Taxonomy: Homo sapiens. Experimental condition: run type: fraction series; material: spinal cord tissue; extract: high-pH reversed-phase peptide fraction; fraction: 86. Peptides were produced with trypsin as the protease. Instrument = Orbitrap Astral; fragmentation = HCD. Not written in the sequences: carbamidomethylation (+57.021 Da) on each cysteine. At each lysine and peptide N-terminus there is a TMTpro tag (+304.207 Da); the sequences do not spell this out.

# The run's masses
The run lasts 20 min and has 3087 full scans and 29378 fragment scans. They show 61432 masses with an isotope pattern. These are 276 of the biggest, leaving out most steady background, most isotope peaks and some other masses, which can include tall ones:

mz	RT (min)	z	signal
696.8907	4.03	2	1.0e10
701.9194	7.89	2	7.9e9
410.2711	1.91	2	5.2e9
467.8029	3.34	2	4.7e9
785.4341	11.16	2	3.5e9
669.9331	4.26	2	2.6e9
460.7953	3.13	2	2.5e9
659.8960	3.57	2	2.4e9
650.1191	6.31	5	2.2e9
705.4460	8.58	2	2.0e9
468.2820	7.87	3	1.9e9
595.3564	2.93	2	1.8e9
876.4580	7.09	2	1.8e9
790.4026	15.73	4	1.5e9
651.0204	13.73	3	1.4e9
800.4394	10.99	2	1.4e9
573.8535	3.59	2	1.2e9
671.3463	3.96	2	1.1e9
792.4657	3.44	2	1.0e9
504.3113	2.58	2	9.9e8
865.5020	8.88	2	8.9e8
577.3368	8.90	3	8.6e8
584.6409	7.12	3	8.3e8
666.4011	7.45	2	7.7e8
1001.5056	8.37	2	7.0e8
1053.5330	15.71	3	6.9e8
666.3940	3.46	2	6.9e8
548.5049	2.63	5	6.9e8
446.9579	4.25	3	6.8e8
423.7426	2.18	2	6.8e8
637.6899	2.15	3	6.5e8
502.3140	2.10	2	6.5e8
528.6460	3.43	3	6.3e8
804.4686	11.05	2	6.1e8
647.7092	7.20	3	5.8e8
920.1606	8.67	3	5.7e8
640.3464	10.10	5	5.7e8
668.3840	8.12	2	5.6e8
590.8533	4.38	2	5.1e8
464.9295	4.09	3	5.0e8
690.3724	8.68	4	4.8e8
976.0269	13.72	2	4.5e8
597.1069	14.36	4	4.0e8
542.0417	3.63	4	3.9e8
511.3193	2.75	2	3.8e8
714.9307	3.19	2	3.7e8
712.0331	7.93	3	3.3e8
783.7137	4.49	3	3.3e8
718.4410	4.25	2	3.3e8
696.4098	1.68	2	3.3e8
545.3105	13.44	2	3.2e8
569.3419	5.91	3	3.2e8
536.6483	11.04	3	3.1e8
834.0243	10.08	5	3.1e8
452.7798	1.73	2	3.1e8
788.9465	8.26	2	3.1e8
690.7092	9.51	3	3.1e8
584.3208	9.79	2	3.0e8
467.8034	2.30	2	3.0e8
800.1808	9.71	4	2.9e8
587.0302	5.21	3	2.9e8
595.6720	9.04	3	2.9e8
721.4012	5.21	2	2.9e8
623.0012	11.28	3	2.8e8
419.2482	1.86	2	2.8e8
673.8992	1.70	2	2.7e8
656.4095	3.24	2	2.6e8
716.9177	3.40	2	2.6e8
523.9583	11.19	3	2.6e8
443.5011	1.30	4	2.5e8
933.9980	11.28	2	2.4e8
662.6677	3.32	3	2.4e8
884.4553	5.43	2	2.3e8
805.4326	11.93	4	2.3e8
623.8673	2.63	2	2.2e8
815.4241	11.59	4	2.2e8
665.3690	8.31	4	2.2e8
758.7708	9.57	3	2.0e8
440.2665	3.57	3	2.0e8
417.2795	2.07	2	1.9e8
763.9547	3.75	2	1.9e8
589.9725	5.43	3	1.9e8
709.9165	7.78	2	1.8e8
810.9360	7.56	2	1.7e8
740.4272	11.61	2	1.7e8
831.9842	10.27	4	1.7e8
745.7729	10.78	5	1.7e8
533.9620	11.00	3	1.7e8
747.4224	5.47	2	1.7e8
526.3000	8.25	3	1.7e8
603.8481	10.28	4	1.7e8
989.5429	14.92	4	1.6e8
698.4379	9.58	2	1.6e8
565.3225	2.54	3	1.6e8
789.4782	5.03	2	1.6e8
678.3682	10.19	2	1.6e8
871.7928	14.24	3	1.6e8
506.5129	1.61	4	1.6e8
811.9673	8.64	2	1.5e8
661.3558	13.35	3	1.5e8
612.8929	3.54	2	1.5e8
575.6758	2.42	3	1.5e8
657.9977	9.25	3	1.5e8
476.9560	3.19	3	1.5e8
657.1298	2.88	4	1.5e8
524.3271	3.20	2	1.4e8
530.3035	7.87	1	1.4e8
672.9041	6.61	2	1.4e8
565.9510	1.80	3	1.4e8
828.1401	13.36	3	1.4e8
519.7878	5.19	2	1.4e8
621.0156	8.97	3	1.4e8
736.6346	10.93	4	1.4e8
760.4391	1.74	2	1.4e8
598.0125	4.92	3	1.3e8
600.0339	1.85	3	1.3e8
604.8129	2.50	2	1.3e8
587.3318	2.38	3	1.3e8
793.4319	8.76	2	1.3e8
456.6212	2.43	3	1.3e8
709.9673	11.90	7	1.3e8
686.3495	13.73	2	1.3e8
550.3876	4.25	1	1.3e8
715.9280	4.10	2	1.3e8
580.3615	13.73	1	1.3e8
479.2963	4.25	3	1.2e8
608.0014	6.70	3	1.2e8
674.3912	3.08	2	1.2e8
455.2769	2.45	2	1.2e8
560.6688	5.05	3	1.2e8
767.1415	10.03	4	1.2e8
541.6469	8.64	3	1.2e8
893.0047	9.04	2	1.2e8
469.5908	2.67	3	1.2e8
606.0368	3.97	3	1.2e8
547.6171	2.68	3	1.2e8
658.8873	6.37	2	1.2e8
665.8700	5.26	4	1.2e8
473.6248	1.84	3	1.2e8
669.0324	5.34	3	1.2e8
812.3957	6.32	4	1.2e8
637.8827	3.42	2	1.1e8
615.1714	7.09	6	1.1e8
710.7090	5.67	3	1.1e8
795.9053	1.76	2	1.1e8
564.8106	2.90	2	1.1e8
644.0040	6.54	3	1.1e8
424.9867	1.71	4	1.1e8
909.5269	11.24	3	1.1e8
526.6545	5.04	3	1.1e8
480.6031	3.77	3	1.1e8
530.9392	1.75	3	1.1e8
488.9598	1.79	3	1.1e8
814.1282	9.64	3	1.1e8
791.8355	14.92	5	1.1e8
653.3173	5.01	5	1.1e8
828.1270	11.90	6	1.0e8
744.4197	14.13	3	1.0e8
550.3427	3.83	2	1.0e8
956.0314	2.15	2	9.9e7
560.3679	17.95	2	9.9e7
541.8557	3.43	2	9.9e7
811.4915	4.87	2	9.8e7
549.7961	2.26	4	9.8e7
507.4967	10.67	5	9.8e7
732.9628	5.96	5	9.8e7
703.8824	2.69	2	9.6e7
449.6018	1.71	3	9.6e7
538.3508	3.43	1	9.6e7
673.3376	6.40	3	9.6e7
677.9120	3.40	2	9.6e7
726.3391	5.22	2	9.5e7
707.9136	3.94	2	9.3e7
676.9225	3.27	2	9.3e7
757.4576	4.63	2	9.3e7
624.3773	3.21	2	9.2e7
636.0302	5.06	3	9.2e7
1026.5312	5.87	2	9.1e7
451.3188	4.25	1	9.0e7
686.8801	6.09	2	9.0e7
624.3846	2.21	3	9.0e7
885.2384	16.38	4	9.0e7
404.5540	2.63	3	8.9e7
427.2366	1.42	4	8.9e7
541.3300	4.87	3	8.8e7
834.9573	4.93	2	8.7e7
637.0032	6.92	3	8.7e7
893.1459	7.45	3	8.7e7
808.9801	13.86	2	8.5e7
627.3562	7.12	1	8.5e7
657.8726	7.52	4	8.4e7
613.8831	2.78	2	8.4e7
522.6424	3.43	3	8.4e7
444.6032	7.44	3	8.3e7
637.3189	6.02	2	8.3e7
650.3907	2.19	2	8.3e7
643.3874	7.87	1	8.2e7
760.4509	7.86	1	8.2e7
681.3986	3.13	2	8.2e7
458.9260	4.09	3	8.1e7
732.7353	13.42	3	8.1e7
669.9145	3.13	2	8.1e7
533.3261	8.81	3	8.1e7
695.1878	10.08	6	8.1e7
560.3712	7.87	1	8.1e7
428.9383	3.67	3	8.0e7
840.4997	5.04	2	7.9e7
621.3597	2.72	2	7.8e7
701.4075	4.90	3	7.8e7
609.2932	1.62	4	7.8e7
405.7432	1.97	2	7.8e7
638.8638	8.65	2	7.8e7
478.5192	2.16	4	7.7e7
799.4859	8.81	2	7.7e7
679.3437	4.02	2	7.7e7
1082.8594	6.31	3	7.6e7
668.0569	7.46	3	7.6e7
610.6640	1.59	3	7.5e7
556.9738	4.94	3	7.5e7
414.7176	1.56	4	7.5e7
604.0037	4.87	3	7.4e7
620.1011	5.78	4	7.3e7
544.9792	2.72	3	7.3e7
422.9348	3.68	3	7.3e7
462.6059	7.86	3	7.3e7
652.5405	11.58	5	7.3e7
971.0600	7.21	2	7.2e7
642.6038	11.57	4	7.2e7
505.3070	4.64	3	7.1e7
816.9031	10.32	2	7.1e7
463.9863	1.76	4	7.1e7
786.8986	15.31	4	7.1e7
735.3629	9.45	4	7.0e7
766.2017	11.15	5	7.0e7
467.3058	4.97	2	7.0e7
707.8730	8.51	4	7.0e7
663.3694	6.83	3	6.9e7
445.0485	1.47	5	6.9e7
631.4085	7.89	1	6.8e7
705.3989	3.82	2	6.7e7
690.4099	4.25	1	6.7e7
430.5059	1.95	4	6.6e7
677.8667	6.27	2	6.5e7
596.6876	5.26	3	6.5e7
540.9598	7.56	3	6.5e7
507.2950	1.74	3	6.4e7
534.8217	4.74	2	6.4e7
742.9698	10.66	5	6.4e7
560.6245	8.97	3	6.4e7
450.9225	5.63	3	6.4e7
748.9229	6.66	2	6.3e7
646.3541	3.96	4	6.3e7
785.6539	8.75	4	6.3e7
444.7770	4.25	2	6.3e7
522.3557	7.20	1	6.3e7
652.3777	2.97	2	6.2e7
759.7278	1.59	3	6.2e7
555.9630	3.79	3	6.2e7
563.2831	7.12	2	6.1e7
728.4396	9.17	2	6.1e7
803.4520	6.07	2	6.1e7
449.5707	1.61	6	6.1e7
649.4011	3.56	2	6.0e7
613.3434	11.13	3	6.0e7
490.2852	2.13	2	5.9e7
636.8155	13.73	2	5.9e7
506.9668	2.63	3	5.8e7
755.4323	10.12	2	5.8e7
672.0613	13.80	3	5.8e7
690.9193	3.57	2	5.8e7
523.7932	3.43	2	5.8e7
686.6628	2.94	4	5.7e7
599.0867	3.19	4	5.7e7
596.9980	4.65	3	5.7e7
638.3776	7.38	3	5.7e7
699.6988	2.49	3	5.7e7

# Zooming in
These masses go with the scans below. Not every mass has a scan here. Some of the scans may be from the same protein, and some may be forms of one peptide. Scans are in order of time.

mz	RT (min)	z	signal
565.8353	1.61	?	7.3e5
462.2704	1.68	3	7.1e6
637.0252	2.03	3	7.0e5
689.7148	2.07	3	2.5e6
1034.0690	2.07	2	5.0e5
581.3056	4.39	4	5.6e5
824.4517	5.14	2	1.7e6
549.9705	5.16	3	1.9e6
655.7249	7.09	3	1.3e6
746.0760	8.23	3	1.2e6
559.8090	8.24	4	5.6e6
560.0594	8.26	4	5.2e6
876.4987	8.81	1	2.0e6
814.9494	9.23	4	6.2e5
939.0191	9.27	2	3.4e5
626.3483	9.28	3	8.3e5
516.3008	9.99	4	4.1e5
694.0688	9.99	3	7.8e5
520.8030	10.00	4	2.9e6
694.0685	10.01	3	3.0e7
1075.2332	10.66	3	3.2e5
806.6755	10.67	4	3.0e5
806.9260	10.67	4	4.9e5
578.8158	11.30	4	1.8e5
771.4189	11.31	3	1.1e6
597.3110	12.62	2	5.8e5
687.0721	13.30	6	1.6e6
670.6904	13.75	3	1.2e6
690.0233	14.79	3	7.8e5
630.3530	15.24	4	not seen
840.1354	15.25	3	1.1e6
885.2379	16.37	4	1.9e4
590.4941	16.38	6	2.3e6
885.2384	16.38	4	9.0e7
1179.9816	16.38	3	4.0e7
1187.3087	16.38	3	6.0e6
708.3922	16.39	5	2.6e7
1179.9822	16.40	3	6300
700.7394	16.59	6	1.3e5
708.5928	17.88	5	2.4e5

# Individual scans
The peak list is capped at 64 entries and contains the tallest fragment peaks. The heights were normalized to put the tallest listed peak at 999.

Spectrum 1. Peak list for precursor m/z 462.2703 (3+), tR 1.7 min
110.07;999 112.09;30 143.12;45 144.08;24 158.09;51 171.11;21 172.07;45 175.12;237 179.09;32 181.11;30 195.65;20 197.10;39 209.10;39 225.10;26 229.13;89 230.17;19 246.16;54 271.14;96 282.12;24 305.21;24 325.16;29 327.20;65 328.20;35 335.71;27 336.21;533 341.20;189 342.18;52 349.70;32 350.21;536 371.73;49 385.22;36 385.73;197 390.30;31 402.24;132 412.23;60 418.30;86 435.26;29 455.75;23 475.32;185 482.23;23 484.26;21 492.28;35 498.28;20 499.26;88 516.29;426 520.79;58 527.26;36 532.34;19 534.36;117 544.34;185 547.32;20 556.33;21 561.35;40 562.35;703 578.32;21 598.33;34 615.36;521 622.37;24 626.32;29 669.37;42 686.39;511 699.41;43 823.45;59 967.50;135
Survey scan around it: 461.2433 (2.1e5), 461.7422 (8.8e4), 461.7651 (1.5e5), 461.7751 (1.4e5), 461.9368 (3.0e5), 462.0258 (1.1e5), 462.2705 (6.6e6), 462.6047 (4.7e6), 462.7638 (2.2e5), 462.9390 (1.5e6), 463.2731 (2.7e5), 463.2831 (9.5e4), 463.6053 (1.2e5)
Annotated peaks: y1 +R at 175.12, y2 +A at 246.16, y4 +GV at 402.24, y5 +N at 516.29, y6 +V at 615.36, y7 +A at 686.39, y8 +H at 823.45, y8++ at 412.23, y9++ +S at 455.75, y10 +G at 967.50, y10++ at 484.26, b1 +I at 418.30, b2 +G at 475.32, b3 +S at 562.35, b4 +H at 699.41, b4++ at 350.21, b5++ +A at 385.73, b6++ +V at 435.26, b7++ +N at 492.28, b8++ +G at 520.79, y1-NH3 at 158.09, y2-NH3 at 229.13, y4-NH3 at 385.22, y5-NH3 at 499.26, y6-NH3 at 598.33, y7-NH3 at 669.37, b3-H2O at 544.34, b4-H2O++ at 341.20, a1 at 390.30, a3 at 534.36, internal AV-CO at 143.12, internal NG-CO at 144.08, internal AV at 171.11, internal NG at 172.07, internal HA-CO at 181.11, internal SH-CO at 197.10, internal HA at 209.10, internal SH at 225.10, internal VNG at 271.14, internal GSH at 282.12, internal AVNG at 342.18, imm. H at 110.07, imm. R-NH3 at 112.09, whole tag at 305.21
ID: IGSHAVNGVAR (prob. 0.99)
Source protein: Glycogen phosphorylase, brain form (PYGB, P11216)

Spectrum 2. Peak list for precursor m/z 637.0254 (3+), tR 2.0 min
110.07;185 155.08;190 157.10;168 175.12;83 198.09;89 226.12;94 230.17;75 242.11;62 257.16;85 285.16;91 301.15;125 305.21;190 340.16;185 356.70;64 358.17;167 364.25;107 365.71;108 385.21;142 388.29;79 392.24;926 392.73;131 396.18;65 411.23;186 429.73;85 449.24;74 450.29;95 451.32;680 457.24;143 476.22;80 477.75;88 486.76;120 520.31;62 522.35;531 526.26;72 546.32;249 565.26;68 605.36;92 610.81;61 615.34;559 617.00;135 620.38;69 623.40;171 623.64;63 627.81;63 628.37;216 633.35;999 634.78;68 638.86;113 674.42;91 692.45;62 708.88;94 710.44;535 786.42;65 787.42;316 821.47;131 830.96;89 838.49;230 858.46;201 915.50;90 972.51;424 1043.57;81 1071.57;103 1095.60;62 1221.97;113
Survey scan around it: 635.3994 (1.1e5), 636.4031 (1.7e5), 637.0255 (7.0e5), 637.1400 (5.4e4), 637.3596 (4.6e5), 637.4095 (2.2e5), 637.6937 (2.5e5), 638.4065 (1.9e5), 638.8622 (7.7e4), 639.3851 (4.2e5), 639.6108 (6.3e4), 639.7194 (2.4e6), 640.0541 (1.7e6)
Annotated peaks: y1 +K at 451.32, y2 +A at 522.35, y3 +T at 623.40, y4 +S at 710.44, y5 +Q at 838.49, y11++ at 638.86, b1 +S at 392.24, b3 +PG at 546.32, b4 +S at 633.35, b6 +PG at 787.42, b7 +A at 858.46, b9 +GG at 972.51, b10 +V at 1071.57, y5-NH3 at 821.47, y5-NH3++ at 411.23, b4-H2O at 615.34, a1 at 364.25, a4 at 605.36, a10 at 1043.57, internal PG at 155.08, internal GV at 157.10, internal PGA at 226.12, internal PGS at 242.11, internal PGAGG at 340.16, internal PGSPG at 396.18, whole tag at 305.21
ID: SPGSPGAGGVQSTAK (prob. 0.99)
Source protein: Cytoplasmic dynein 1 light intermediate chain 2 (DYNC1LI2, O43237)

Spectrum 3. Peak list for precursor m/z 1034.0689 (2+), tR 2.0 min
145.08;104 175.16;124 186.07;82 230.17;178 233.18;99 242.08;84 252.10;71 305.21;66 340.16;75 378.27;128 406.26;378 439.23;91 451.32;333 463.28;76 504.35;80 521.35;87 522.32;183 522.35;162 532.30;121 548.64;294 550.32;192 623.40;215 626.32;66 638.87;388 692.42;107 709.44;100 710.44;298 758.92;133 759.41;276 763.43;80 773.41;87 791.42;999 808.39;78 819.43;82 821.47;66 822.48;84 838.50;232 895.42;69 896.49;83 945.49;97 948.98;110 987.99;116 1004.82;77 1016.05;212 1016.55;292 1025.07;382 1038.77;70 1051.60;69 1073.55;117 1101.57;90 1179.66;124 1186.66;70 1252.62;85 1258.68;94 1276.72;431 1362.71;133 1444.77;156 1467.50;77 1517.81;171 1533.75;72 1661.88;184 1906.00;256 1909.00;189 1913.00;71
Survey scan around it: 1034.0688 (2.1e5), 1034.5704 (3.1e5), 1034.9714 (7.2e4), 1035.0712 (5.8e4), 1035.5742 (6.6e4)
Relative to scan 2, the neutral mass is about 158.07 Da heavier. Shared peaks include scan 2's y1, y2, y3, y4, y5 and y11++. Shifted by that mass: scan 2's b1 to 550.32 (b3 here), b4 to 791.42 (b6 here), b6 to 945.49 (b8 here), b7 to 1016.55 (b9 here).
Annotated peaks: y1 +K at 451.32, y2 +A at 522.35, y3 +T at 623.40, y4 +S at 710.44, y5 +Q at 838.50, y8 +GGV at 1051.60, y10 +GA at 1179.66, y11 +P at 1276.72, y11++ at 638.87, y14 +PGS at 1517.81, y14++ at 759.41, y16 +GS at 1661.88, b1 +T at 406.26, b2 +G at 463.28, b3 +S at 550.32, b6 +PGS at 791.42, b8 +PG at 945.49, b9 +A at 1016.55, b10 +G at 1073.55, y2-H2O at 504.35, y4-H2O at 692.42, y5-NH3 at 821.47, b3-H2O at 532.30, b6-H2O at 773.41, a1 at 378.27, a3 at 522.32, a6 at 763.43, parent-H2O++ at 1025.07, internal PGAGG at 340.16, internal PGAGGV at 439.23, whole tag at 305.21
ID: TGSPGSPGAGGVQSTAK (prob. 0.99)
Source protein: Cytoplasmic dynein 1 light intermediate chain 2 (DYNC1LI2, O43237)

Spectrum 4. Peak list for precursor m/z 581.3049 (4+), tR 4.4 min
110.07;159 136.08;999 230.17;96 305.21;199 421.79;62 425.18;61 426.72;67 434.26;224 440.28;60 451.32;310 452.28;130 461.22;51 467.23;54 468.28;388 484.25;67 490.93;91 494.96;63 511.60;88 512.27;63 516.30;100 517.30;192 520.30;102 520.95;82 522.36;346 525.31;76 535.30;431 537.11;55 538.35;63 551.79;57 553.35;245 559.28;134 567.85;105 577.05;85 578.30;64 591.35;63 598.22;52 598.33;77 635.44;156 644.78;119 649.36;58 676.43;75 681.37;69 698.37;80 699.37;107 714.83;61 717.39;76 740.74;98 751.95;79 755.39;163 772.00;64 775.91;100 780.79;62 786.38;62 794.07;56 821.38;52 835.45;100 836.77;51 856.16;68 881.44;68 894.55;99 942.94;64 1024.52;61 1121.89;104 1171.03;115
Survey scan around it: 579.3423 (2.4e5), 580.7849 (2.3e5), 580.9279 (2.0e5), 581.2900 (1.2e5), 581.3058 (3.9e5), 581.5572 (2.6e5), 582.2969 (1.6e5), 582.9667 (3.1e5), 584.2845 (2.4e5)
Annotated peaks: y1 +K at 451.32, y2 +A at 522.36, y3 +L at 635.44, y5 +MQ at 894.55, y6++ +H at 516.30, b1 +E at 434.26, b2 +T at 535.30, b3 +Y at 698.37, b4 +G at 755.39, b10++ at 714.83, y11-NH3++ at 775.91, b2-H2O at 517.30, b6-H2O at 881.44, parent-NH3++++ at 577.05, imm. H at 110.07, imm. Y at 136.08, whole tag at 305.21
ID: ETYGSGTQYHMQLAK (prob. 0.99)
Source protein: Vacuolar protein-sorting-associated protein 36 (VPS36, Q86VN1)

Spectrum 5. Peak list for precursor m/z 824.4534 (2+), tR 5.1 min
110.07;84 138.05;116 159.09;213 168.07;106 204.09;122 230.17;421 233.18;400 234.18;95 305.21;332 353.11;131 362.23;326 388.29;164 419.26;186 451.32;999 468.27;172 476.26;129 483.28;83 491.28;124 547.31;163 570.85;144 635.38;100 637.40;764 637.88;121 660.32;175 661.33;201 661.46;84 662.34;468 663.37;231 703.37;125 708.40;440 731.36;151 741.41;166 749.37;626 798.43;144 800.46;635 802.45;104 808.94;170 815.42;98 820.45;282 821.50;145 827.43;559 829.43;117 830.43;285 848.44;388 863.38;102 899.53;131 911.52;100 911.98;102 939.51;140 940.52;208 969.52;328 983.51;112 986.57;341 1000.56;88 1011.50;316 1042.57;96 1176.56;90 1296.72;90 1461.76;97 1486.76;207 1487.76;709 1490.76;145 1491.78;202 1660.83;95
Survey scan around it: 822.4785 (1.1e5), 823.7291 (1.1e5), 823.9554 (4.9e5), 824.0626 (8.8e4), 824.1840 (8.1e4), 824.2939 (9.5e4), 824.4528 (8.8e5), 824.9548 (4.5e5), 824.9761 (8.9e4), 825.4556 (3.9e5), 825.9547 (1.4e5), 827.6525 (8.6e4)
Annotated peaks: y1 +K at 451.32, y2 +W at 637.40, y3 +Y at 800.46, y4 +V at 899.53, y5 +S at 986.57, b1 +G at 362.23, b2 +G at 419.26, b3 +Q at 547.31, b4 +D at 662.34, b5 +S at 749.37, b6 +V at 848.44, b7 +Y at 1011.50, y5-NH3 at 969.52, b5-H2O at 731.36, b6-H2O at 830.43, a7 at 983.51, imm. W at 159.09, whole tag at 305.21
ID: GGQDSVYWK (prob. 0.99)
Source protein: F-box only protein 2 (FBXO2, Q9UK22)

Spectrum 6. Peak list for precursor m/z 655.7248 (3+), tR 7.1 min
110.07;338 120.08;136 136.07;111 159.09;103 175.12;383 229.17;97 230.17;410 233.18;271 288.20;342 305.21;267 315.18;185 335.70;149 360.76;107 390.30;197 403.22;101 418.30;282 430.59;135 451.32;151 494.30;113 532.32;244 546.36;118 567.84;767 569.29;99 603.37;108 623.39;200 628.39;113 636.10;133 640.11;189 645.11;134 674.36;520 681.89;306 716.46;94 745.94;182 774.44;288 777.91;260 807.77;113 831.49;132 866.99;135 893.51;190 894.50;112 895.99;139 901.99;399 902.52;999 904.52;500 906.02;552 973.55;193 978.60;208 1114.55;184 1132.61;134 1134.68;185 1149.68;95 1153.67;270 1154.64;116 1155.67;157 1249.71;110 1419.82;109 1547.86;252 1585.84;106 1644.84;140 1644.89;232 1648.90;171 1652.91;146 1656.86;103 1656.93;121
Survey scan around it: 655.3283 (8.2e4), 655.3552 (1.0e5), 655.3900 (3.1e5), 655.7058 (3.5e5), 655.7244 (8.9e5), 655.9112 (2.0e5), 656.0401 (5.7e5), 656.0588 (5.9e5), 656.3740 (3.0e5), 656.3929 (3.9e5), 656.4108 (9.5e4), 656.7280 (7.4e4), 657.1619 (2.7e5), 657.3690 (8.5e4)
Annotated peaks: y1 +R at 175.12, y3++ +IK at 360.76, y5 +EE at 978.60, y7 +GV at 1134.68, y7++ at 567.84, y8 +D at 1249.71, y9++ +I at 681.89, y10 +G at 1419.82, y11++ +A at 745.94, y12 +G at 1547.86, y12++ at 774.44, b1 +L at 418.30, b3 +GA at 546.36, b4 +G at 603.37, b5 +I at 716.46, b6 +D at 831.49, a1 at 390.30, whole tag at 305.21
ID: LGAGIDGVEEIKR (prob. 0.99)
Source protein: Ribosomal protein S6 kinase alpha-2 (RPS6KA2, Q15349)

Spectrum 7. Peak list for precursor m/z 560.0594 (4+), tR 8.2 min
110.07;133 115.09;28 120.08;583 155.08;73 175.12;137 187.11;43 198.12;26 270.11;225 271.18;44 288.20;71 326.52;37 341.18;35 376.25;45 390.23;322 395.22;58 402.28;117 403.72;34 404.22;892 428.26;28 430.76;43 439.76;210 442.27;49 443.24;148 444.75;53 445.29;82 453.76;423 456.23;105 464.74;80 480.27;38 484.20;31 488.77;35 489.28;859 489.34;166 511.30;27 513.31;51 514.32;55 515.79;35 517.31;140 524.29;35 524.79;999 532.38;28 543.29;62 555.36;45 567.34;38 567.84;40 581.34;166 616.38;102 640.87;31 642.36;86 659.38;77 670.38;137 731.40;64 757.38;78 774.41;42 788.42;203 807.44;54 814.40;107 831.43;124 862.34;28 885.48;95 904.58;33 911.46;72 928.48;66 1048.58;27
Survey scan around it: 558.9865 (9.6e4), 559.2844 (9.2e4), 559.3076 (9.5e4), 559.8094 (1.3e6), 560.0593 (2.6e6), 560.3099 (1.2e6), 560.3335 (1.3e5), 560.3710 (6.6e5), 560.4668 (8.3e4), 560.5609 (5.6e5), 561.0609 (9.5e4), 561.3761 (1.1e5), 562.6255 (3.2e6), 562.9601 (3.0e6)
Annotated peaks: y1 +R at 175.12, y2 +L at 288.20, b1 +H at 442.27, b2 +L at 555.36, b3 +D at 670.38, b4 +H at 807.44, b4++ at 404.22, b5++ +V at 453.76, b6++ +A at 489.28, b6+++ at 326.52, b7 +A at 1048.58, b7++ at 524.79, b8++ +L at 581.34, y2-NH3 at 271.18, b4-H2O++ at 395.22, b5-H2O++ at 444.75, b6-H2O++ at 480.27, b7-H2O++ at 515.79, internal PG at 155.08, internal PGD at 270.11, internal PGDVD at 484.20, imm. H at 110.07, imm. F at 120.08
ID: HLDHVAALFPGDVDRLR isolated at M+2 (prob. 0.90)
Source protein: Glycogen phosphorylase, brain form (PYGB, P11216)

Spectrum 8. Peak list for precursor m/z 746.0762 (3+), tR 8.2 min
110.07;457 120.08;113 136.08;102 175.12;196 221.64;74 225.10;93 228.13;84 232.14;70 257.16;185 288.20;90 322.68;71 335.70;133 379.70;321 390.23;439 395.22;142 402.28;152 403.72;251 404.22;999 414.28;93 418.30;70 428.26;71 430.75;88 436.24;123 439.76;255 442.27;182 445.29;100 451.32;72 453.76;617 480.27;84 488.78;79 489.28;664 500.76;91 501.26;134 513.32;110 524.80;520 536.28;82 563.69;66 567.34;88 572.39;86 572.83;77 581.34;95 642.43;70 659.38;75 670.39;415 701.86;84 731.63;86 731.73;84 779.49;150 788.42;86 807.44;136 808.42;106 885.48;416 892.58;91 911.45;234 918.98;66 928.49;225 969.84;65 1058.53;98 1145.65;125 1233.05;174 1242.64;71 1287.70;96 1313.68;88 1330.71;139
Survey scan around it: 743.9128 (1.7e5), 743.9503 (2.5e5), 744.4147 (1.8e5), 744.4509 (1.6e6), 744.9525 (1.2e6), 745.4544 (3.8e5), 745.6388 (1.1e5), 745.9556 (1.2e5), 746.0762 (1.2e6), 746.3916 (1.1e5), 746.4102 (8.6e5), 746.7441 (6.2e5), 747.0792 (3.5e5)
Annotated peaks: y1 +R at 175.12, y2 +L at 288.20, y3 +R(cit) at 445.29, y5 +VD at 659.38, y8 +PGD at 928.49, y12 at 1330.71, b1 +H at 442.27, b1++ at 221.64, b3 +LD at 670.39, b3++ at 335.70, b4 +H at 807.44, b4++ at 404.22, b5++ +V at 453.76, b6++ +A at 489.28, b7++ +A at 524.80, b8++ +L at 581.34, y3-NH3 at 428.26, y8-NH3 at 911.45, y9-NH3 at 1058.53, y11-NH3 at 1242.64, y12-NH3 at 1313.68, b4-H2O++ at 395.22, b6-H2O++ at 480.27, a1 at 414.28, imm. H at 110.07, imm. F at 120.08
ID: HLDHVAALFPGDVDR(cit)LR (prob. 0.90)
Source protein: Glycogen phosphorylase, brain form (PYGB, P11216)

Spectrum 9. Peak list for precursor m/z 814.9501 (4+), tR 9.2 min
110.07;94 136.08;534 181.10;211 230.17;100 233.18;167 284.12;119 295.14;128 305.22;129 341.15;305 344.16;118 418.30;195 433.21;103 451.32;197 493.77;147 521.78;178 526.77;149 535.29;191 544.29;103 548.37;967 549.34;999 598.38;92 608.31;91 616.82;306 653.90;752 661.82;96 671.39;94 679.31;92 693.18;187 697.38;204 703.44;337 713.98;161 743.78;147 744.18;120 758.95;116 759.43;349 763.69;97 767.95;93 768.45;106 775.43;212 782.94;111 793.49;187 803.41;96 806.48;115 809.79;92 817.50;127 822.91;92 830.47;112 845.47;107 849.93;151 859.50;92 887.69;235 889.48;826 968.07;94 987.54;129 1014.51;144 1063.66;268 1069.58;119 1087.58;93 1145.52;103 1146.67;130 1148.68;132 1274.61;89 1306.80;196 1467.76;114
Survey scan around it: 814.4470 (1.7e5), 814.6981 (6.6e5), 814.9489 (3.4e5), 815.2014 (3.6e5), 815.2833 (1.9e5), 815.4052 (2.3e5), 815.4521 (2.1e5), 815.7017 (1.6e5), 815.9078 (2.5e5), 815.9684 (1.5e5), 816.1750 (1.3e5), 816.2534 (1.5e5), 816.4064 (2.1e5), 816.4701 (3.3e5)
Annotated peaks: y1 +K at 451.32, y2 +P at 548.37, y6 at 1306.80, y6++ at 653.90, y7++ +V at 703.44, y8++ +E at 767.95, y9++ +V at 817.50, b1 +L at 418.30, b2 +M at 549.34, b4 +PE at 775.43, b5 +N at 889.48, b7 +PT at 1087.58, y8-H2O++ at 758.95, y8-NH3++ at 759.43, b7-H2O at 1069.58, internal PEN at 341.15, internal PTYA at 433.21, imm. Y at 136.08, whole tag at 305.22, y8++ M+1 at 768.45
ID: LMPENPTYAETAVEVPNKDPK isolated at M+1 (prob. 0.99)
Source protein: E3 ubiquitin-protein ligase listerin (LTN1, O94822)

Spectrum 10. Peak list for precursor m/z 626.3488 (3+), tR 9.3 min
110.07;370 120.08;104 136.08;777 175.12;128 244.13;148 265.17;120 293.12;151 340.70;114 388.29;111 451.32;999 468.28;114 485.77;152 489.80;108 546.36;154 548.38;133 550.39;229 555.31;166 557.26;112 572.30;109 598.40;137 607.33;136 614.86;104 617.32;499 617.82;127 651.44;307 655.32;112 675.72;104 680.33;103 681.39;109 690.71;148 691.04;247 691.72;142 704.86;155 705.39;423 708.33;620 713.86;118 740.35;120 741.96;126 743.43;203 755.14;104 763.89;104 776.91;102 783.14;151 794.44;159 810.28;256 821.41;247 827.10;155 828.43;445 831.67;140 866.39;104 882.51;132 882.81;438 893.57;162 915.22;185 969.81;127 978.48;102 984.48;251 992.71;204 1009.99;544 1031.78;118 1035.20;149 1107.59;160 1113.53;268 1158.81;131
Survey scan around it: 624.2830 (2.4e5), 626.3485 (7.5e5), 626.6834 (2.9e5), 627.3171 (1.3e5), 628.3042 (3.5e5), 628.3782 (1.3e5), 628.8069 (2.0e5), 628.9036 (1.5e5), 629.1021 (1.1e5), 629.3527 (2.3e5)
Annotated peaks: y1 +K at 451.32, y2 +V at 550.39, y3 +T at 651.44, y5 +EL at 893.57, b4 at 708.33, b5 +L at 821.41, b6 +Y at 984.48, b7 +E at 1113.53, a4 at 680.33, imm. Y at 136.08
ID: DAGCLYELTVK (prob. 0.99)
Source protein: F-box only protein 2 (FBXO2, Q9UK22)

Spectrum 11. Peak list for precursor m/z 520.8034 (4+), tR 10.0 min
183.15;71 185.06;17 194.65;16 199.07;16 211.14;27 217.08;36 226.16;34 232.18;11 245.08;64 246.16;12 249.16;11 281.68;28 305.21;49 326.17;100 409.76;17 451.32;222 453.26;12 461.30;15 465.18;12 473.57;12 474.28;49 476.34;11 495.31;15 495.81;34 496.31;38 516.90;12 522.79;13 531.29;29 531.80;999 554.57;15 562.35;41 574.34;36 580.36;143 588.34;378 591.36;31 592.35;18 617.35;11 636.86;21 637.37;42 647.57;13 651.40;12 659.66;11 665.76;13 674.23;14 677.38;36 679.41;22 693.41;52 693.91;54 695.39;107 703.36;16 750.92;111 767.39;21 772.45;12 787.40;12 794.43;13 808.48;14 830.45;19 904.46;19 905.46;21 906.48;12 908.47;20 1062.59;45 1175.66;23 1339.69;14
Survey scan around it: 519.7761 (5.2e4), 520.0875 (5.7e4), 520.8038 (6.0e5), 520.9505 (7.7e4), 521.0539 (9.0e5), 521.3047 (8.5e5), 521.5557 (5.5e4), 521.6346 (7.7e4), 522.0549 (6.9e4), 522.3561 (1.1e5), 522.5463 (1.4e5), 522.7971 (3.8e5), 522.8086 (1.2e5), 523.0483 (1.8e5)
Annotated peaks: y1 +K at 451.32, y1++ at 226.16, y2 +E at 580.36, y3 +D at 695.39, y4 +L at 808.48, y5++ +P at 453.26, b4++ at 409.76, b5++ +E at 474.28, b6 +D at 1062.59, b6++ at 531.80, b7 +I at 1175.66, b7++ at 588.34, b8++ +P at 636.86, b9++ +L at 693.41, b10++ +D at 750.92, y2-H2O at 562.35, y2-H2O++ at 281.68, y3-H2O at 677.38, b2-NH3 at 591.36, b6-H2O++ at 522.79, internal PL-CO at 183.15, internal PL at 211.14, internal ED-CO at 217.08, internal ED at 245.08, internal DIP at 326.17, whole tag at 305.21, b9++ M+1 at 693.91
ID: RFPLEDIPLDEK (prob. 0.99)
Source protein: 1-acyl-sn-glycerol-3-phosphate acyltransferase gamma (AGPAT3, Q9NRZ7)

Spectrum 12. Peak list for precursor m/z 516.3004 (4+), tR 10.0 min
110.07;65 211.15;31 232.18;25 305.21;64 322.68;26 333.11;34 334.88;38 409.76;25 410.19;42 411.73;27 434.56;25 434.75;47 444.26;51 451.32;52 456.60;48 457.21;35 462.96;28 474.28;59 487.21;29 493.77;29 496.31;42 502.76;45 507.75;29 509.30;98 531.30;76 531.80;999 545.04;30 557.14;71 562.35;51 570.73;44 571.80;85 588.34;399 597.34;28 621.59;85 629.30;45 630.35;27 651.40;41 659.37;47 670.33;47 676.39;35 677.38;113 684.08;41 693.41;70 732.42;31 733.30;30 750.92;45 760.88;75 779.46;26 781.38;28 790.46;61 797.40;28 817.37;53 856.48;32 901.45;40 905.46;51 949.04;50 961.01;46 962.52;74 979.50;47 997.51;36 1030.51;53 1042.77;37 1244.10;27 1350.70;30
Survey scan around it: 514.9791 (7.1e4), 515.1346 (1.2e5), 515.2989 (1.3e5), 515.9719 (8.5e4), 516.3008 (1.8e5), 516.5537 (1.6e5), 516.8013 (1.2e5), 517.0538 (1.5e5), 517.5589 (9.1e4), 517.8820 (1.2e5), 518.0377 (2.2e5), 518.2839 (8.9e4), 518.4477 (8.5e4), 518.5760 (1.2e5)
Relative to scan 11, this peptide measures about 18.01 Da lighter. The peaks in common include that scan's b4++, b5++, b6++, b7++, b9++, b10++ and y1. Shifted by that mass, divided by the ion's charge: that scan's y2 to 562.35, y3 to 677.38, y4 to 790.46, y5++ to 444.26.
Annotated peaks: y1 +K at 451.32, y2 +E(-h2o) at 562.35, y3 +D at 677.38, y4 +L at 790.46, y5++ +P at 444.26, b4++ at 409.76, b5++ +E at 474.28, b6++ +D at 531.80, b7++ +I at 588.34, b9++ +PL at 693.41, b10++ +D at 750.92, y3-H2O at 659.37, whole tag at 305.21
ID: RFPLEDIPLDE(-h2o)K (prob. 0.80) / RFPLEDIPLD(-h2o)EK (prob. 0.10)
Too few site-determining ions to place the modification firmly.
Source protein: 1-acyl-sn-glycerol-3-phosphate acyltransferase gamma (AGPAT3, Q9NRZ7)

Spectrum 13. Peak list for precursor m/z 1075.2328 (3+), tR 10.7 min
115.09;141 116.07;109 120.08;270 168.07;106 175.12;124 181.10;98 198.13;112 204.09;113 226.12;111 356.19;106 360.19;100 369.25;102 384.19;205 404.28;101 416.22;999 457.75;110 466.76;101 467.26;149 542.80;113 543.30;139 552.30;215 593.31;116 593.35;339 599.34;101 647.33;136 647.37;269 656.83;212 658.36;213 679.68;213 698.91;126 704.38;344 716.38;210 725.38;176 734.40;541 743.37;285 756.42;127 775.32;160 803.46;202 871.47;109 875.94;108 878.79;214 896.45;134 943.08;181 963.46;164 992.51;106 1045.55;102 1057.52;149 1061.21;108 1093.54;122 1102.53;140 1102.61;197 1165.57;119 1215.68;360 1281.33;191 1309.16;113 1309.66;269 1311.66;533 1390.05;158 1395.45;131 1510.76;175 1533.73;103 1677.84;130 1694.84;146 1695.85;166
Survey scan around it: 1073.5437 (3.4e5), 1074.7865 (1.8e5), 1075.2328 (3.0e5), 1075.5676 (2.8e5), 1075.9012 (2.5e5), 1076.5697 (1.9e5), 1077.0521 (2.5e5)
Annotated peaks: y1 +R at 175.12, y4 +PSG at 416.22, y14 at 1311.66, y16 +AQ at 1510.76, y18 +PS at 1694.84, y29+++ at 878.79, b1 +V at 404.28, b4 +EGG at 647.37, b5 +S at 734.40, b9 at 1102.61, b10 +L at 1215.68, y14-H2O++ at 647.33, y29-NH3++ at 1309.16, b5-H2O at 716.38, internal PSAQ at 384.19, y29-NH3++ M+1 at 1309.66, y18 M+1 at 1695.85
ID: VEGGSPTLGLLGGSPSAQPGTGNVEAGIPSGR (prob. 0.90)
Source protein: Inositol-trisphosphate 3-kinase B (ITPKB, P27987)

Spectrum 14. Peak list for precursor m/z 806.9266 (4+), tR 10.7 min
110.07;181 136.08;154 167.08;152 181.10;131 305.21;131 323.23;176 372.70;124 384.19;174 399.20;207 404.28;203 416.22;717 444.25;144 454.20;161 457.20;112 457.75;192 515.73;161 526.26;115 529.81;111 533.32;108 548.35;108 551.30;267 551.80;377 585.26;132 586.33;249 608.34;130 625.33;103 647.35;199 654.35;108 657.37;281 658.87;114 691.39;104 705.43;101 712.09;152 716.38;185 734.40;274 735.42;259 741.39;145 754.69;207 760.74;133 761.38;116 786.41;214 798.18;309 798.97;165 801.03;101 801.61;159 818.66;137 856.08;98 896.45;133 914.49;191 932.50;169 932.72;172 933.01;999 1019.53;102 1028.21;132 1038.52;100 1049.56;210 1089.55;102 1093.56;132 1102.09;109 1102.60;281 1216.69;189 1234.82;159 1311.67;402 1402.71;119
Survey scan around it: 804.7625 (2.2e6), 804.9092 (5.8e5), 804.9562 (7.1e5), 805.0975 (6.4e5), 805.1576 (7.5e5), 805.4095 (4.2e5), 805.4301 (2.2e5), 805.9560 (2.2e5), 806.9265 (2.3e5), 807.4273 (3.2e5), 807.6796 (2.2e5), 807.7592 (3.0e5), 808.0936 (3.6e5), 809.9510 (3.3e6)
Annotated peaks: y4 at 416.22, y6 +GI at 586.33, y7 +A at 657.37, y8 +E at 786.41, y14 at 1311.67, b1 +V at 404.28, b2 +E at 533.32, b5 +GGS at 734.40, b7 +PT at 932.50, b9 +LG at 1102.60, y4-NH3 at 399.20, y11-H2O at 1038.52, b5-H2O at 716.38, b7-H2O at 914.49, internal PSAQ at 384.19, internal PGTGNV at 526.26, whole tag at 305.21
ID: VEGGSPTLGLLGGSPSAQPGTGNVEAGIPSGR isolated at M+1 (prob. 0.90)
Source protein: Inositol-trisphosphate 3-kinase B (ITPKB, P27987)

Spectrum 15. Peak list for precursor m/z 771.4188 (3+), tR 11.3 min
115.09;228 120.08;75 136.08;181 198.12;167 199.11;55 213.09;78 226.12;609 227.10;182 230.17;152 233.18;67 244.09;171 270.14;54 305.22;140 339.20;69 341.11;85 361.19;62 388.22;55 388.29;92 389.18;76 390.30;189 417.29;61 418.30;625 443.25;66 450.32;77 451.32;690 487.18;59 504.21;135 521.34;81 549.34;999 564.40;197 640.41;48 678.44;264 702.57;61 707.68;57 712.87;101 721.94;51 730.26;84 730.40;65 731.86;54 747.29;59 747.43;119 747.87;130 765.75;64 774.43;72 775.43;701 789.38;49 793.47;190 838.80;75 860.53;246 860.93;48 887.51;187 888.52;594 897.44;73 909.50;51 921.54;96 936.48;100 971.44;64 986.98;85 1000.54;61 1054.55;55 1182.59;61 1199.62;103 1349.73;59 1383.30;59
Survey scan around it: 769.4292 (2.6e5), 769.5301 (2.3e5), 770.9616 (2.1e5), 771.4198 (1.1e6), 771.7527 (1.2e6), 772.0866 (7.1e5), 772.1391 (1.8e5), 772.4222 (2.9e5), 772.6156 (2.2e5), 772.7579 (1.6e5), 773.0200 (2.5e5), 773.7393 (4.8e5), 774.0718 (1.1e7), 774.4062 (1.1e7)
Annotated peaks: y1 +K at 451.32, y2 +L at 564.40, y3 +N at 678.44, y4 +D at 793.47, y5 +Q at 921.54, y7 +YD at 1199.62, y9++ +PQ at 712.87, b1 +L at 418.30, b2 +M at 549.34, b4 +PE at 775.43, b5 +L at 888.52, y7-NH3 at 1182.59, a1 at 390.30, a2 at 521.34, a4 at 747.43, a5 at 860.53, internal PQ-CO at 198.12, internal PE-CO at 199.11, internal PQ at 226.12, internal PE at 227.10, internal DQ at 244.09, internal LPQ at 339.20, internal PQY at 389.18, internal PQYD at 504.21, internal PQYDQD at 747.29, imm. Y at 136.08, whole tag at 305.22
ID: LMPELPQYDQDNLK (prob. 0.99)
Source protein: E3 ubiquitin-protein ligase listerin (LTN1, O94822)

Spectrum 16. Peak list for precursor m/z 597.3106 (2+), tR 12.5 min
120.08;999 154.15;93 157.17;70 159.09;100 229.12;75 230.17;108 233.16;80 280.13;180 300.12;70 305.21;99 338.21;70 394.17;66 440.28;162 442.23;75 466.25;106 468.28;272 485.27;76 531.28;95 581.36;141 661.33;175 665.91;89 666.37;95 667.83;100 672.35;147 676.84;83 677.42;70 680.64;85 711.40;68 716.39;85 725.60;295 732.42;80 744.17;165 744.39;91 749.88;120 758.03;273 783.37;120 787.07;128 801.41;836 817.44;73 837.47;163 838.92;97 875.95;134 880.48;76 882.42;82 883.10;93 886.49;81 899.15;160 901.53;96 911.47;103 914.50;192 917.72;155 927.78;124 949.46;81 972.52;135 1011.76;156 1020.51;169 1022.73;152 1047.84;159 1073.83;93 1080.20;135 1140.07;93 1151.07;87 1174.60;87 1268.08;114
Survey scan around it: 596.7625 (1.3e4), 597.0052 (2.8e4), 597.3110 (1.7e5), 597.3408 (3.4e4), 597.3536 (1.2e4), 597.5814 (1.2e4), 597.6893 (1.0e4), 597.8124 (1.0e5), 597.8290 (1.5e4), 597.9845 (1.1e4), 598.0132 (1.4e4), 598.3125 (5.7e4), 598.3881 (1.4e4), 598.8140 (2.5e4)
Annotated peaks: y2 +FN at 280.13, b1 +Y at 468.28, b3 +EF at 744.39, b4 +G at 801.41, b5 +I at 914.50, a1 at 440.28, a3 at 716.39, imm. F at 120.08, whole tag at 305.21
ID: YEFGIFN (prob. 0.85)
Source protein: Glycogen phosphorylase, brain form (PYGB, P11216) (or a close relative)

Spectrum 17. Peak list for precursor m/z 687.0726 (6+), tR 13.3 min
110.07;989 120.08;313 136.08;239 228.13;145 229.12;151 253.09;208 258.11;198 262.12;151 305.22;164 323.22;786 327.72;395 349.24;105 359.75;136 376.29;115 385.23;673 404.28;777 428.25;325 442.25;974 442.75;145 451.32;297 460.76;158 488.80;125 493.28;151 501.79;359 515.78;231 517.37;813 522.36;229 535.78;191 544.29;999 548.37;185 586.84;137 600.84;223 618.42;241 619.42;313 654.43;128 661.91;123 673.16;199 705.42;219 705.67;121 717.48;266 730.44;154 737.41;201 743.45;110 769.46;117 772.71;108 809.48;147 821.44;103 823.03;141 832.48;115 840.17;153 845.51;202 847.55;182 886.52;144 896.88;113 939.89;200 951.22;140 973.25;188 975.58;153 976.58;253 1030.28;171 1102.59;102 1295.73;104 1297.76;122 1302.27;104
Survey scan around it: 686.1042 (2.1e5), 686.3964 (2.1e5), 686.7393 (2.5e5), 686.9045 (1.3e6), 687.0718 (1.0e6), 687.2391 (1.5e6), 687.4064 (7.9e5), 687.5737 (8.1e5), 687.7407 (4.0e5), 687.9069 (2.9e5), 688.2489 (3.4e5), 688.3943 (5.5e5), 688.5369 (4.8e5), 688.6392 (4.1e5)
Annotated peaks: no ion series assigned
ID: no reliable match

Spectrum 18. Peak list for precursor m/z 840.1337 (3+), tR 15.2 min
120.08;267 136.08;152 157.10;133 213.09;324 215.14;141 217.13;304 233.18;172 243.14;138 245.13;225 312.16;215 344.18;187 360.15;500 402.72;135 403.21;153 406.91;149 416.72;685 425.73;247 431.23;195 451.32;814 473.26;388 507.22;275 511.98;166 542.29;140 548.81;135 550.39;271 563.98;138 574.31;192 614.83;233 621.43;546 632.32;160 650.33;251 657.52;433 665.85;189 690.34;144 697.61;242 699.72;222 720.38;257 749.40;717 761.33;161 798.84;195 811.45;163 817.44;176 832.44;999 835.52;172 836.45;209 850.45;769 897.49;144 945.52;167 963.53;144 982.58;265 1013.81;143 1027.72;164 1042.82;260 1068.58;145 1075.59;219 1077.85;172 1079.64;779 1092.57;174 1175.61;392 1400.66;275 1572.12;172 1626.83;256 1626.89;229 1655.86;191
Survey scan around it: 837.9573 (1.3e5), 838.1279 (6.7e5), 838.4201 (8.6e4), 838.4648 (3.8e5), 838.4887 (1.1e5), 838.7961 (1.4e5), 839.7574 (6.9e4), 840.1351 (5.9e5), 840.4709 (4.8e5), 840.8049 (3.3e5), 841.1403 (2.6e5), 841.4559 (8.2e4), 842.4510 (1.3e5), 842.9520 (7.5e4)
Annotated peaks: y1 +K at 451.32, y2 +V at 550.39, y3 +A at 621.43, y5 +DV at 835.52, y6 +F at 982.58, y7 +P at 1079.64, b3 +DET at 650.33, b4 +V at 749.40, b5 +T at 850.45, b6 +I at 963.53, b7 +E at 1092.57, b3-H2O at 632.32, b5-H2O at 832.44, b6-H2O at 945.52, b8-H2O at 1175.61, internal TIE at 344.18, internal PFD at 360.15, internal FPFD at 507.22, imm. F at 120.08
ID: DETVTIETVFPFDVAVK (prob. 0.99)
Source protein: Trafficking protein particle complex subunit 11 (TRAPPC11, Q7Z392)

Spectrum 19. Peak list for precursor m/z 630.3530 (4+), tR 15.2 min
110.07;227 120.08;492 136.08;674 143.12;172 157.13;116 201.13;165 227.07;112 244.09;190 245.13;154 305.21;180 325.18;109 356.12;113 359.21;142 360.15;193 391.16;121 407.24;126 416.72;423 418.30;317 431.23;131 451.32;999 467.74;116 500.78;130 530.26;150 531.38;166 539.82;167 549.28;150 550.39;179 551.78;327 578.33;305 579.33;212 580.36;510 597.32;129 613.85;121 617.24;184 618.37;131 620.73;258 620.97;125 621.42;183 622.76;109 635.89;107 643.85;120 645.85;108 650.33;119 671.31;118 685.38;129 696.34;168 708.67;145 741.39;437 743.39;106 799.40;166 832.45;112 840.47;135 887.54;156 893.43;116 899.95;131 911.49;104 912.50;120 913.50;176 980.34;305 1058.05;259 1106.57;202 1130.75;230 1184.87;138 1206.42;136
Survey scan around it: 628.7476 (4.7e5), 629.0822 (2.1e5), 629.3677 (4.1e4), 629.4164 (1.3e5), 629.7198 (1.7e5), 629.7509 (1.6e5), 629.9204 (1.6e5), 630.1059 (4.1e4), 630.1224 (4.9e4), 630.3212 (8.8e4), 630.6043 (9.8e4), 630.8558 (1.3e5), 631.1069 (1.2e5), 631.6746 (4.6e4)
Same neutral mass as scan 18, in a different charge state and at about the same time. Shared peaks include scan 18's b3, y1, y2 and y3.
Annotated peaks: y1 +K at 451.32, y2 +V at 550.39, y3 +A at 621.42, y8++ at 613.85, b2 +DE at 549.28, b3 +T at 650.33, imm. F at 120.08, whole tag at 305.21
ID: DETVTIETVFPFDVAVK (prob. 0.90)
Source protein: Trafficking protein particle complex subunit 11 (TRAPPC11, Q7Z392)

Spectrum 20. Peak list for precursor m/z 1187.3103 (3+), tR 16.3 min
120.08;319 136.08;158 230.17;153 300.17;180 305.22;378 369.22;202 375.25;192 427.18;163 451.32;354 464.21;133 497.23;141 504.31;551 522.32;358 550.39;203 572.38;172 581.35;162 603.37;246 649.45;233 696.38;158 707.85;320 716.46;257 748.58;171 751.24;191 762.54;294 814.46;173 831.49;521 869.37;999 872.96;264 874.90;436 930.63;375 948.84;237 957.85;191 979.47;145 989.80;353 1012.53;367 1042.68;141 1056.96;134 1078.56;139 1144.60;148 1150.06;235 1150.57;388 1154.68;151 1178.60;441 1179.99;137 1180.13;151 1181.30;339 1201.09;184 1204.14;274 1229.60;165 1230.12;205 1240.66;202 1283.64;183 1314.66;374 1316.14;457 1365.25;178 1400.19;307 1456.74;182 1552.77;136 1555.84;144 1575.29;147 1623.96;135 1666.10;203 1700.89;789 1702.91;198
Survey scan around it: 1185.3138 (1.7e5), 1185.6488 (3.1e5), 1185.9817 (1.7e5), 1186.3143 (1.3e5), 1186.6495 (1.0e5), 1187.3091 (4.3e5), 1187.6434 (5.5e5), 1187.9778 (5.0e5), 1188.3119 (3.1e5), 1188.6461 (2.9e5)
Annotated peaks: y1 +K at 451.32, y2 +V at 550.39, y3 +V at 649.45, y4 +I at 762.54, y6 +PA at 930.63, y12 at 1623.96, y17++ at 1144.60, b2 +AQ at 504.31, b3 +V at 603.37, b4 +I at 716.46, b5 +D at 831.49, b5-NH3 at 814.46, parent-H2O+++ at 1181.30, imm. Y at 136.08
ID: AQVIDLQAEGYWEELLDTTQPAIVVK and a sodium ion in place of a proton (+21.982 Da), position not fixed by the fragments (prob. 0.40)
Source protein: F-box only protein 2 (FBXO2, Q9UK22), if the peptide is right

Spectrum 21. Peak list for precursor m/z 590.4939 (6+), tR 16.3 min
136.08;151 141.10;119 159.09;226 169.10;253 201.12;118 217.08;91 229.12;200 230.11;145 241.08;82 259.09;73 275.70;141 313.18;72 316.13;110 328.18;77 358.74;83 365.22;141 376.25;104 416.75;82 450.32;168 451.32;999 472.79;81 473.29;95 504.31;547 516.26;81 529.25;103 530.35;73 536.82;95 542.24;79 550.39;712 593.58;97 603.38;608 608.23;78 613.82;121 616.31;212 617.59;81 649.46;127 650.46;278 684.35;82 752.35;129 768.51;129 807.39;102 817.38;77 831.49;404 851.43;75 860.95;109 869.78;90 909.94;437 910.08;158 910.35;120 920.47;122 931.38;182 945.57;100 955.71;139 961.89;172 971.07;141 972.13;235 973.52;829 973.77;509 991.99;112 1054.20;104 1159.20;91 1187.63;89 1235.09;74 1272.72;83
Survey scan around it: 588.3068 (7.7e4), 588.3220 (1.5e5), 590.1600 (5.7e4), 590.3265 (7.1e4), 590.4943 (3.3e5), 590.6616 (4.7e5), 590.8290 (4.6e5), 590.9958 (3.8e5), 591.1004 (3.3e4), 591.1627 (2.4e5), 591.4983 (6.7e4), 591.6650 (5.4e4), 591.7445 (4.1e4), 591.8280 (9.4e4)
Annotated peaks: y1 +K at 451.32, y2 +V at 550.39, y2++ at 275.70, y3 +V at 649.46, b1 +A at 376.25, b2 +Q at 504.31, b3 +V at 603.38, b5 +ID at 831.49, b9 at 1272.72, internal LQA at 313.18, internal VID at 328.18, internal YWEE at 608.23, imm. Y at 136.08, imm. W at 159.09
ID: AQVIDLQAEGYWEELLDTTQPAIVVK (prob. 0.90)
Source protein: F-box only protein 2 (FBXO2, Q9UK22)

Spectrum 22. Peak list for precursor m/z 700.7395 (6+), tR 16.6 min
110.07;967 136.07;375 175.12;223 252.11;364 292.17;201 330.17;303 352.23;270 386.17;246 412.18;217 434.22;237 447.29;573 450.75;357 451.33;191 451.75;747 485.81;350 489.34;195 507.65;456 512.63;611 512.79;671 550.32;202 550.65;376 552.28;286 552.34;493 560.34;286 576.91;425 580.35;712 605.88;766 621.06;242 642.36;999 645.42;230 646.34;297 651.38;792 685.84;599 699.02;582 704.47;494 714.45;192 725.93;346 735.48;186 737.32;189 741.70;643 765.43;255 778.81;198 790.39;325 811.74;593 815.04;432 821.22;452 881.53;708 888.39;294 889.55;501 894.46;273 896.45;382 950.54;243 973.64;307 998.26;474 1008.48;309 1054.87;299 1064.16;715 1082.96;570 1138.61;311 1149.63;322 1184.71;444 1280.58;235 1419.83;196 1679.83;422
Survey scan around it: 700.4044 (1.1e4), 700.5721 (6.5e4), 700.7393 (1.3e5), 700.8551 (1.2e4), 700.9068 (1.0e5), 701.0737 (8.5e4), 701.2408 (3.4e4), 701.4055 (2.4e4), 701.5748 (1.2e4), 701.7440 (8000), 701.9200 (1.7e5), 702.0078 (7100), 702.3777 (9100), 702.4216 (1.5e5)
Annotated peaks: y1 +R at 175.12, y6 at 642.36, y8 +HD at 894.46, y9 +N at 1008.48, y16 at 1679.83, b2 +AA at 447.29, b8++ at 552.28, b9+++ +K at 512.63, b10+++ +L at 550.32, b11++ +I at 881.53, b20+++ at 998.26, imm. H at 110.07, imm. Y at 136.07, b10+++ M+1 at 550.65
ID: AAPGYHMAKLIIKLVTSIGDVVNHDPVVGDR isolated at M+1 (prob. 0.90)
Source protein: Glycogen phosphorylase, brain form (PYGB, P11216)

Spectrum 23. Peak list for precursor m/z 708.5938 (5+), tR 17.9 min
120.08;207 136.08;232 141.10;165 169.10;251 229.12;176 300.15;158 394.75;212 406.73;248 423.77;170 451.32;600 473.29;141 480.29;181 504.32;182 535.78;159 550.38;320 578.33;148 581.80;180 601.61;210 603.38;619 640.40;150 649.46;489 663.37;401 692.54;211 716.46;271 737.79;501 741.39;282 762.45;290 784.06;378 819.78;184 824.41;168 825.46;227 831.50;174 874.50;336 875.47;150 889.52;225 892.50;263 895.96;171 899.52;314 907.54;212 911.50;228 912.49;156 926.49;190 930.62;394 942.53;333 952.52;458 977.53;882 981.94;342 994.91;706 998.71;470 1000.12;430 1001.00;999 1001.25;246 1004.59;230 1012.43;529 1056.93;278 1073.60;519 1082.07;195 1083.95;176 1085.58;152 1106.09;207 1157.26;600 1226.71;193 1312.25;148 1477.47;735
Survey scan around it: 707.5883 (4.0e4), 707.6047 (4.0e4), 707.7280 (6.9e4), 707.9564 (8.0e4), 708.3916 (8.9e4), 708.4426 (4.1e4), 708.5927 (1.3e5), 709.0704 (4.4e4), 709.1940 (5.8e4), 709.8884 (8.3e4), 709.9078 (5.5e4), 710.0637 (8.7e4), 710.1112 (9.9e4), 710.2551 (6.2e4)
Annotated peaks: y1 +K at 451.32, y2 +V at 550.38, y3 +V at 649.46, y6 +PAI at 930.62, b2 +AQ at 504.32, b3 +V at 603.38, b4 +I at 716.46, b5 +D at 831.50, imm. Y at 136.08
ID: AQVIDLQAEGYWEELLDTTQPAIVVK isolated at M+1 (prob. 0.90)
Source protein: F-box only protein 2 (FBXO2, Q9UK22)

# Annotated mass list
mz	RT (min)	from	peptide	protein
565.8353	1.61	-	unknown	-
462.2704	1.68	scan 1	IGSHAVNGVAR	PYGB
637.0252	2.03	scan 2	SPGSPGAGGVQSTAK	DYNC1LI2
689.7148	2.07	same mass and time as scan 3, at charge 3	TGSPGSPGAGGVQSTAK	DYNC1LI2
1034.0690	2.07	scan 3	TGSPGSPGAGGVQSTAK	DYNC1LI2
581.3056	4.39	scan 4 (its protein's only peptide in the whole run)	ETYGSGTQYHMQLAK	VPS36 (rests on one peptide)
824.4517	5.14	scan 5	GGQDSVYWK	FBXO2
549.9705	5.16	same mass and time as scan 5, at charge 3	GGQDSVYWK	FBXO2
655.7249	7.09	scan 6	LGAGIDGVEEIKR	RPS6KA2
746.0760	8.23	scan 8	HLDHVAALFPGDVDR(cit)LR	PYGB
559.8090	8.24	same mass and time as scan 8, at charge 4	HLDHVAALFPGDVDR(cit)LR	PYGB
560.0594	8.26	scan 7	HLDHVAALFPGDVDRLR isolated at M+2	PYGB
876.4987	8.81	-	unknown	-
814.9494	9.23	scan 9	LMPENPTYAETAVEVPNKDPK isolated at M+1	LTN1
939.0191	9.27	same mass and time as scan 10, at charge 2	DAGCLYELTVK	FBXO2
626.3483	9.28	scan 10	DAGCLYELTVK	FBXO2
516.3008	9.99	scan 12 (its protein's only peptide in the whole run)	RFPLEDIPLDE(-h2o)K (site uncertain)	AGPAT3 (rests on one peptide)
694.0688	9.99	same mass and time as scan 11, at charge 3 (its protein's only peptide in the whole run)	RFPLEDIPLDEK	AGPAT3 (rests on one peptide)
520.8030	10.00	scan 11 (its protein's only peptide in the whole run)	RFPLEDIPLDEK	AGPAT3 (rests on one peptide)
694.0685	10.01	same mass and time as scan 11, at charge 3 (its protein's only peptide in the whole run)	RFPLEDIPLDEK	AGPAT3 (rests on one peptide)
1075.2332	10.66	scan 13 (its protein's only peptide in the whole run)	VEGGSPTLGLLGGSPSAQPGTGNVEAGIPSGR	ITPKB (rests on one peptide)
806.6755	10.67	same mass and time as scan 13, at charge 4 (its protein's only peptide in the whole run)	VEGGSPTLGLLGGSPSAQPGTGNVEAGIPSGR	ITPKB (rests on one peptide)
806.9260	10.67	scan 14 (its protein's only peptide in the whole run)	VEGGSPTLGLLGGSPSAQPGTGNVEAGIPSGR isolated at M+1	ITPKB (rests on one peptide)
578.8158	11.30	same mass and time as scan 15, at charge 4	LMPELPQYDQDNLK	LTN1
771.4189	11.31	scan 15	LMPELPQYDQDNLK	LTN1
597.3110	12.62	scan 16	YEFGIFN	PYGB (or a close relative)
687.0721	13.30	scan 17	unknown	-
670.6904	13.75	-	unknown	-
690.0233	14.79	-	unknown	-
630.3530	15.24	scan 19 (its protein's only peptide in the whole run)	DETVTIETVFPFDVAVK	TRAPPC11 (rests on one peptide)
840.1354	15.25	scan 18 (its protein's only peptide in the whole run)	DETVTIETVFPFDVAVK	TRAPPC11 (rests on one peptide)
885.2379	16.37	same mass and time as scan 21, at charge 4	AQVIDLQAEGYWEELLDTTQPAIVVK	FBXO2
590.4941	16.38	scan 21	AQVIDLQAEGYWEELLDTTQPAIVVK	FBXO2
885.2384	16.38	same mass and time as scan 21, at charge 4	AQVIDLQAEGYWEELLDTTQPAIVVK	FBXO2
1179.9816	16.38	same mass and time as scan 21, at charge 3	AQVIDLQAEGYWEELLDTTQPAIVVK	FBXO2
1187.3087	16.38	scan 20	AQVIDLQAEGYWEELLDTTQPAIVVK + a sodium ion in place of a proton (+21.982 Da) (site open) (only a guess)	FBXO2, if the peptide is right
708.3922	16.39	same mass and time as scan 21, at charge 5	AQVIDLQAEGYWEELLDTTQPAIVVK	FBXO2
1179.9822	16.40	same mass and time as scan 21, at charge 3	AQVIDLQAEGYWEELLDTTQPAIVVK	FBXO2
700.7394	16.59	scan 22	AAPGYHMAKLIIKLVTSIGDVVNHDPVVGDR isolated at M+1	PYGB
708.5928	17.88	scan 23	AQVIDLQAEGYWEELLDTTQPAIVVK isolated at M+1	FBXO2

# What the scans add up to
- Scans 1, 7, 8, 16 and 22: 4 peptides of Glycogen phosphorylase, brain form (PYGB, P11216). These scans cover residues 162-168, 411-427, 448-458 and 610-640 of its 843 residues. 1 of the peptides could also come from a close relative.
- Scans 2 and 3: 2 peptides of Cytoplasmic dynein 1 light intermediate chain 2 (DYNC1LI2, O43237). These scans cover residues 441-457 of its 492 residues.
- Scans 5, 10, 21 and 23: 3 peptides of F-box only protein 2 (FBXO2, Q9UK22). These scans cover residues 179-204, 212-222 and 272-280 of its 296 residues. Scan 20 may belong here too.
- Scans 9 and 15: 2 peptides of E3 ubiquitin-protein ligase listerin (LTN1, O94822). These scans cover residues 1408-1421 and 1519-1539 of its 1766 residues.